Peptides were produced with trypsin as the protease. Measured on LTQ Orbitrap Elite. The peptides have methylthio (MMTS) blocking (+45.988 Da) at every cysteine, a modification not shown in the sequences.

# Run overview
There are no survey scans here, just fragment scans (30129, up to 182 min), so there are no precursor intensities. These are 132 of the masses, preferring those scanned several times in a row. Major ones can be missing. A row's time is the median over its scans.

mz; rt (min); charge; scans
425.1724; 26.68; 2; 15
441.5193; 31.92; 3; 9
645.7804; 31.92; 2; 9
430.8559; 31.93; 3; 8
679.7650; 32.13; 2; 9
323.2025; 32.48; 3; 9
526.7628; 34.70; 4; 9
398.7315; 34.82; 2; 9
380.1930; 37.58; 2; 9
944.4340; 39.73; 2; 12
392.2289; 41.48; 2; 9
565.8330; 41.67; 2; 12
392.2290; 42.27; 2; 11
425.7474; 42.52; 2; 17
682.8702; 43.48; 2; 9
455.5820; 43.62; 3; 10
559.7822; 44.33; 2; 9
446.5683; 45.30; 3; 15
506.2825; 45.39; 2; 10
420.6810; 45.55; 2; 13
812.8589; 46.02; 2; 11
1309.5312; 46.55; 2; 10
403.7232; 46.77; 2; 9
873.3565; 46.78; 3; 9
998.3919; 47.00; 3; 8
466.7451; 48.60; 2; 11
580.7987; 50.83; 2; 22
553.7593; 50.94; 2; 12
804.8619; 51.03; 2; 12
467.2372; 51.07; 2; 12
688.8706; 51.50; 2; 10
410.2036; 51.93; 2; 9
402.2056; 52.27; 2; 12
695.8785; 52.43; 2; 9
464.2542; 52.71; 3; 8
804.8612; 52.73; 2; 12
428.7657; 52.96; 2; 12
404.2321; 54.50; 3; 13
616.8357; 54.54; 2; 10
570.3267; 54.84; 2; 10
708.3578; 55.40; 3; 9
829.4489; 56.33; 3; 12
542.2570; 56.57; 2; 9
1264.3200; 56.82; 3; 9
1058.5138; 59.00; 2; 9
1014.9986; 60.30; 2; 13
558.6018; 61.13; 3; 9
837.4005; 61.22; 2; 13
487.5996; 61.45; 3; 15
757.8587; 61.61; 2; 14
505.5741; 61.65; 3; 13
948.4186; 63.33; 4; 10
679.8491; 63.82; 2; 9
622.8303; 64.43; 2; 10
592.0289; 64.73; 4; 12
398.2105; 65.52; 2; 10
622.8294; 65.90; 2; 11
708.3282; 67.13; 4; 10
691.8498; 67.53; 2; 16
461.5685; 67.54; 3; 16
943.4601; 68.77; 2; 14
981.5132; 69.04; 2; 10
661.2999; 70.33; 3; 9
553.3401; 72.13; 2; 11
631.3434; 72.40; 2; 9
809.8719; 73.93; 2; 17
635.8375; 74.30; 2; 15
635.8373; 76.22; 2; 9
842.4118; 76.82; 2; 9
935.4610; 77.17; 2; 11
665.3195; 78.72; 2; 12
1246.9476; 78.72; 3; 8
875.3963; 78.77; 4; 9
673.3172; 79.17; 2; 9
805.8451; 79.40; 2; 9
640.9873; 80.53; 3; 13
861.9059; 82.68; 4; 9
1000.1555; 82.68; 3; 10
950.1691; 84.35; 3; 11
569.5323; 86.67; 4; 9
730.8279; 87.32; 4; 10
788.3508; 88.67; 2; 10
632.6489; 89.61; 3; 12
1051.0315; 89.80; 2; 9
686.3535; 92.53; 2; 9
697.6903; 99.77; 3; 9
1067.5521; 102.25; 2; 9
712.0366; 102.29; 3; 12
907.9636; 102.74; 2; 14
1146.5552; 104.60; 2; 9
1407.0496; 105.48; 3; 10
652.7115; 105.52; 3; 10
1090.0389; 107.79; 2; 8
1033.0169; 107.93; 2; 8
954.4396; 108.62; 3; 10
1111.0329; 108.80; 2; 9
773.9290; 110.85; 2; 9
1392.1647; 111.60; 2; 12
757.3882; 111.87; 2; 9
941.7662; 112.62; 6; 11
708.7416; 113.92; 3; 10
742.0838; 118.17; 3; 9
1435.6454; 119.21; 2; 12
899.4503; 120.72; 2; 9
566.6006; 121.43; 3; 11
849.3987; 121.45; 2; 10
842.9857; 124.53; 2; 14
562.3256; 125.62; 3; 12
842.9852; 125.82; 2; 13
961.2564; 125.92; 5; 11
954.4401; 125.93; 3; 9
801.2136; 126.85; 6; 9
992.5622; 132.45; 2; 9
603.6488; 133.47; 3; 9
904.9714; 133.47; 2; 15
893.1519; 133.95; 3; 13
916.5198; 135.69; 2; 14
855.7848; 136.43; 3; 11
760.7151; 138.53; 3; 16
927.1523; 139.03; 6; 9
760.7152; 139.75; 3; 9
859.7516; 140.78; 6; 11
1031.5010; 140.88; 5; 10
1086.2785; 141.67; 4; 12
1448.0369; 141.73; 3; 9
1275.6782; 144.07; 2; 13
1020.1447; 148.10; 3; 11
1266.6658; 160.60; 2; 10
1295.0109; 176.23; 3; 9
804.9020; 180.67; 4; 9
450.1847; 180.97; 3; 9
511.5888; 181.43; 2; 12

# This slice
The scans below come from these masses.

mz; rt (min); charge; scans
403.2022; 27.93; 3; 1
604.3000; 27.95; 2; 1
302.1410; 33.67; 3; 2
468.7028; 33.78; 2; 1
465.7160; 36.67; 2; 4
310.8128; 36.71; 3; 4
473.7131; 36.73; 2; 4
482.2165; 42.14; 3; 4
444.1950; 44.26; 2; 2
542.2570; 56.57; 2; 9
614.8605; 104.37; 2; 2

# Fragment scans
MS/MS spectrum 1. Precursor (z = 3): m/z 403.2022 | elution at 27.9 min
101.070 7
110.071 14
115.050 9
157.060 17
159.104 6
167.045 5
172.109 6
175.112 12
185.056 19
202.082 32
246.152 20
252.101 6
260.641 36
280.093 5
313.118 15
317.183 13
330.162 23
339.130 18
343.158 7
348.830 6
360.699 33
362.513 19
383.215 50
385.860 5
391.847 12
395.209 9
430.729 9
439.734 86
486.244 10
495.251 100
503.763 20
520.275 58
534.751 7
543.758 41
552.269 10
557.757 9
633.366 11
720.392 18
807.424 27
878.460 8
Interpretation: SNQASSIHHAR (0.99)
Labelled peaks: y3 383.215, y4 520.275, y4^2 260.641, y5^2 317.183, y6 720.392, y6^2 360.699, y7 807.424, y8 878.460, y8^2 439.734, y9^2 503.763, b2 202.082, y7-18^2 395.209, y8-18^2 430.729, y9-17^2 495.251, y10-17^2 552.269, b2-17 185.056, b3-17 313.118, imm. Q 101.070, imm. H 110.071

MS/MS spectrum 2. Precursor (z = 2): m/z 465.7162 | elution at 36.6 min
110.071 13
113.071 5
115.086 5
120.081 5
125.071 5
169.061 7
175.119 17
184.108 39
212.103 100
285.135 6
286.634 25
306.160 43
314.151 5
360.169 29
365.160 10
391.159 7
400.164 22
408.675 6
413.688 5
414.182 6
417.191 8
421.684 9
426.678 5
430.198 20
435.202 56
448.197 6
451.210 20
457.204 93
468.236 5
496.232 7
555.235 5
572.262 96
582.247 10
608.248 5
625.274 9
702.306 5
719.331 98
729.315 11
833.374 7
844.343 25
Interpretation: [+26.0157]-ANFHEMR (0.85)
Labelled peaks: y1 175.119, y2 306.160, y3 435.202, y4 572.262, y4^2 286.634, y5 719.331, y5^2 360.169, y6 833.374, y6^2 417.191, b2 212.103, b4 496.232, b5 625.274, y4-17 555.235, y5-17 702.306, y6-17^2 408.675, b5-17 608.248, a2 184.108, a4 468.236, p-17^2 457.204, internal-FH 285.135, imm. H 110.071, imm. F 120.081

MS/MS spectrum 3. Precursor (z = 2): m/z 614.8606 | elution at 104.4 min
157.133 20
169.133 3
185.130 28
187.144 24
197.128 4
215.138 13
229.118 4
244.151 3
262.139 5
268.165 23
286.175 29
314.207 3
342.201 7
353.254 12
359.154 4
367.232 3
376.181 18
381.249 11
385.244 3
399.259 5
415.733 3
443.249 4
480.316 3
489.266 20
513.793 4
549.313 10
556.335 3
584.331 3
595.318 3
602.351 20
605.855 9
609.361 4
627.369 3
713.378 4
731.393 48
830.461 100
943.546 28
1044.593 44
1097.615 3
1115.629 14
Interpretation: LATIVEILNDK (0.99)
Labelled peaks: y2 262.139, y3 376.181, y4 489.266, y5 602.351, y6 731.393, y7 830.461, y7^2 415.733, y8 943.546, y9 1044.593, y10 1115.629, b2 185.130, b3 286.175, b4 399.259, b6 627.369, y3-17 359.154, y6-18 713.378, y9-18^2 513.793, y10-18 1097.615, y10-18^2 549.313, b3-18 268.165, b4-18 381.249, b5-18 480.316, b6-18 609.361, a2 157.133, p-18^2 605.855, internal-TI-28 187.144, internal-TI-18 197.128, internal-TI 215.138, internal-VE 229.118, internal-TIV 314.207, internal-IVE 342.201, internal-ATIV 385.244, internal-TIVE 443.249

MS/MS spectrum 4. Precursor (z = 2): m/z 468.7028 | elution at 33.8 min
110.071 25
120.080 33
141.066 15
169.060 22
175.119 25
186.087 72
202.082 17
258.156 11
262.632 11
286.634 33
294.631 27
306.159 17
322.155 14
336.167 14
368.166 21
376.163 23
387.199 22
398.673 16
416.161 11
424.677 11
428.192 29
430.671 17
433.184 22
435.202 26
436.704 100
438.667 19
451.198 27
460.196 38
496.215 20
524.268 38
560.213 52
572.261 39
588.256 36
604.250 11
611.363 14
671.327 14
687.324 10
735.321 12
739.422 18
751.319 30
Interpretation: ANFH[+15.9949]EM[+15.9949]R (0.40)
Labelled peaks: y1 175.119, y2 322.155, y3 451.198, y4 604.250, y5 751.319, y5^2 376.163, y6^2 433.184, b2 186.087, y2-64 258.156, y3-64 387.199, y5-64 687.324, b2-17 169.060, p-64^2 436.704, imm. H 110.071, imm. F 120.080

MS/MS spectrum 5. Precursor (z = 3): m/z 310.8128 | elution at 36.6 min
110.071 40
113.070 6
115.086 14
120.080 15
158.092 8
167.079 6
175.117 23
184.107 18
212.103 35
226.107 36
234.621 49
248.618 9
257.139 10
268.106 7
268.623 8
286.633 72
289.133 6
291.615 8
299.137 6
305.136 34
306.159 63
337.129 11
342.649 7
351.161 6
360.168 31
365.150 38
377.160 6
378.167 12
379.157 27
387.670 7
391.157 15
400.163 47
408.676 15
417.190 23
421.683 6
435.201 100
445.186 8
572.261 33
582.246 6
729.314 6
The same neutral mass as scan 2, at another charge and at about the same time. Recurring here: scan 2's b2, y1, y2, y3, y4, y4^2, y5^2 and y6^2.
Interpretation: [+26.0157]-ANFHEMR (0.85)
Labelled peaks: y1 175.117, y2 306.159, y3 435.201, y4 572.261, y4^2 286.633, y5^2 360.168, y6^2 417.190, b2 212.103, b4^2 248.618, y1-17 158.092, y2-17 289.133, y5-18^2 351.161, y6-17^2 408.676, a2 184.107, p-17^3 305.136, imm. H 110.071, imm. F 120.080

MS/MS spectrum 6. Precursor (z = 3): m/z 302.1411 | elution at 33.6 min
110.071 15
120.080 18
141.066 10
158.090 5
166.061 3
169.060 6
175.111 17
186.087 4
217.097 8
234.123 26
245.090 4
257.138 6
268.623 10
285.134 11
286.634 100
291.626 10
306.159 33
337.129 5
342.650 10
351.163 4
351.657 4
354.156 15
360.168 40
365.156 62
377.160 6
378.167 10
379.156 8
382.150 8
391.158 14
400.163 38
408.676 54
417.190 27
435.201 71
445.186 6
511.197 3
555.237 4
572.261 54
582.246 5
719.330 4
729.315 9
Compared with scan 5, this peptide measures about 26.02 Da lighter. Shared peaks include that scan's y2, y3, y4, y4^2, y5^2 and y6^2. Shifted by that mass: scan 5's b2 to 186.087.
Interpretation: ANFHEMR (0.99)
Labelled peaks: y2 306.159, y3 435.201, y4 572.261, y4^2 286.634, y5 719.330, y5^2 360.168, y6^2 417.190, b2 186.087, y4-17 555.237, y5-18^2 351.163, y5-17^2 351.657, y6-17^2 408.676, b2-17 169.060, a2 158.090, internal-FH-28 257.138, internal-FH 285.134, imm. H 110.071, imm. F 120.080

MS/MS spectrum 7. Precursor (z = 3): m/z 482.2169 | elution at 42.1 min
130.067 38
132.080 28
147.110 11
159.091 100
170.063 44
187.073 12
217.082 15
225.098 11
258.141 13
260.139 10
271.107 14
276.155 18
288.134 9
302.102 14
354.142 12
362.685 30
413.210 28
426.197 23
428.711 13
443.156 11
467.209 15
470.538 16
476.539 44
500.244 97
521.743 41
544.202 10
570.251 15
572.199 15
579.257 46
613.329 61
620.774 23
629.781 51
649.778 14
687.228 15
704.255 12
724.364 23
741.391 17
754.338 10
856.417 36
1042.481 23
Interpretation: WTDGEDQLSHEK (0.99)
Labelled peaks: y1 147.110, y2 276.155, y3 413.210, y4 500.244, y5 613.329, y6 741.391, y7 856.417, y7^2 428.711, y9 1042.481, y9^2 521.743, y10^2 579.257, y11^2 629.781, b2 288.134, b6 704.255, y2-18 258.141, y2-17^2 130.067, y6-17 724.364, y6-17^2 362.685, y10-18^2 570.251, y11-18^2 620.774, a2 260.139, p-17^3 476.539, internal-GE 187.073, internal-TD 217.082, internal-SH 225.098, internal-SHE 354.142, imm. W 159.091

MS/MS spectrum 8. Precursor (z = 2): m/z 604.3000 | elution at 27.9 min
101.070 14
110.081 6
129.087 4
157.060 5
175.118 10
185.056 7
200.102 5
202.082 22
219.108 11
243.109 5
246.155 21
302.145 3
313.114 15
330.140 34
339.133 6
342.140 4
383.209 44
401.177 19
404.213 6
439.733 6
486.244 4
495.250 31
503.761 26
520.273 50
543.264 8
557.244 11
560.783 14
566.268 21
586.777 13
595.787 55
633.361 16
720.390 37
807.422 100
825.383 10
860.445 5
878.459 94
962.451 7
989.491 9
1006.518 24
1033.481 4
The same neutral mass as scan 1, in a different charge state and at about the same time. The peaks in common include that scan's b2, y4, y6, y7, y8, y8^2 and y9^2.
Interpretation: SNQASSIHHAR (0.99)
Labelled peaks: y1 175.118, y2 246.155, y4 520.273, y5 633.361, y6 720.390, y7 807.422, y7^2 404.213, y8 878.459, y8^2 439.733, y9 1006.518, y9^2 503.761, y10^2 560.783, b2 202.082, b3 330.140, b4 401.177, b8 825.383, b9 962.451, b10 1033.481, y8-18 860.445, y9-17 989.491, y9-17^2 495.250, b2-17 185.056, b3-17 313.114, a3 302.145, p-17^2 595.787, internal-QA 200.102, internal-NQ 243.109, imm. Q 101.070

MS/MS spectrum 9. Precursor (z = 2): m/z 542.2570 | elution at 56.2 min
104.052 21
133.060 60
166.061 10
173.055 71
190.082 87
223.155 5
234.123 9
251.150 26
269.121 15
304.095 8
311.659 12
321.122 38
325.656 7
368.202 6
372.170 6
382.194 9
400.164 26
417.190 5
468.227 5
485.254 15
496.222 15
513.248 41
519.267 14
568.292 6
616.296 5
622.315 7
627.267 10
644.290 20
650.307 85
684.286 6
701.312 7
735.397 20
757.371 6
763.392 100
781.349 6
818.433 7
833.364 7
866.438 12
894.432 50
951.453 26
Interpretation: IHPGNMLMGN (0.99)
Labelled peaks: y1 133.060, y2 190.082, y3 321.122, y8 833.364, b2 251.150, b5 519.267, b6 650.307, b6^2 325.656, b7 763.392, b8 894.432, b9 951.453, y2-17 173.055, y3-17 304.095, a2 223.155, a6 622.315, a7 735.397, a8 866.438, internal-PGNM 400.164, internal-PGNML 513.248, internal-PGNMLM 644.290, imm. M 104.052

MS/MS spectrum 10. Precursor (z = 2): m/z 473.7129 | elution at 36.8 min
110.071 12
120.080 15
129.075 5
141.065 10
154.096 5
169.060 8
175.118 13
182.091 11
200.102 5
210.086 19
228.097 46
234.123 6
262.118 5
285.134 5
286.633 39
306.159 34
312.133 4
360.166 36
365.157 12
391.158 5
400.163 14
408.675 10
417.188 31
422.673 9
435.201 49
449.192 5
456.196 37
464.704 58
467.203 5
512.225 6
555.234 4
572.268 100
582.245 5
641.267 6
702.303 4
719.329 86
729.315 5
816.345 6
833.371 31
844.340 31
Compared with scan 6, the neutral mass is about 42.01 Da heavier. Shared peaks include that scan's y2, y3, y4^2, y5, y5^2 and y6^2. Moved by the same mass: scan 6's b2 to 228.097.
Interpretation: [+42.0106]-ANFHEMR (0.85)
Labelled peaks: y1 175.118, y2 306.159, y3 435.201, y4^2 286.633, y5 719.329, y5^2 360.166, y6 833.371, y6^2 417.188, b2 228.097, b4 512.225, b5 641.267, y4-17 555.234, y5-17 702.303, y6-17 816.345, y6-17^2 408.675, b2-18 210.086, b5-18^2 312.133, a2 200.102, p-18^2 464.704, internal-NF-28 234.123, internal-NF 262.118, internal-FH 285.134, imm. H 110.071, imm. F 120.080

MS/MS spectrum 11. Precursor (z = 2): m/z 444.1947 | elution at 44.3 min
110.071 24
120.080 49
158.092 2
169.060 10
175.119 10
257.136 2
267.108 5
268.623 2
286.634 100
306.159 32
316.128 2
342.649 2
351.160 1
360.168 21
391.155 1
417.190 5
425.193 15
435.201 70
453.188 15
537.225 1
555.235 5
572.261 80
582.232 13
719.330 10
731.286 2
Compared with scan 6, the neutral mass is about 17.03 Da lighter. The peaks in common include that scan's y2, y3, y4, y4^2, y5 and y5^2. Shifted by that mass: that scan's b2 to 169.060.
Interpretation: AN[-17.0265]FHEMR (0.75)
Labelled peaks: y1 175.119, y2 306.159, y3 435.201, y4 572.261, y4^2 286.634, y5 719.330, y5^2 360.168, b2 169.060, b3 316.128, b4 453.188, b5 582.232, y1-17 158.092, y3-18 417.190, y4-17 555.235, y5-18^2 351.160, a4 425.193, internal-HE 267.108, imm. H 110.071, imm. F 120.080

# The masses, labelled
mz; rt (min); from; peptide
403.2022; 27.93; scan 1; SNQASSIHHAR
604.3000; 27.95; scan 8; SNQASSIHHAR
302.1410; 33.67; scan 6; ANFHEMR
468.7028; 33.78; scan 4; ANFH[+15.9949]EM[+15.9949]R (only a guess)
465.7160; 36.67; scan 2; [+26.0157]-ANFHEMR
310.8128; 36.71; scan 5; [+26.0157]-ANFHEMR
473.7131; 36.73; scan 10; [+42.0106]-ANFHEMR
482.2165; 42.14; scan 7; WTDGEDQLSHEK
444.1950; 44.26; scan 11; AN[-17.0265]FHEMR (uncertain)
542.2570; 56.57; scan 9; IHPGNMLMGN
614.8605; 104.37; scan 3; LATIVEILNDK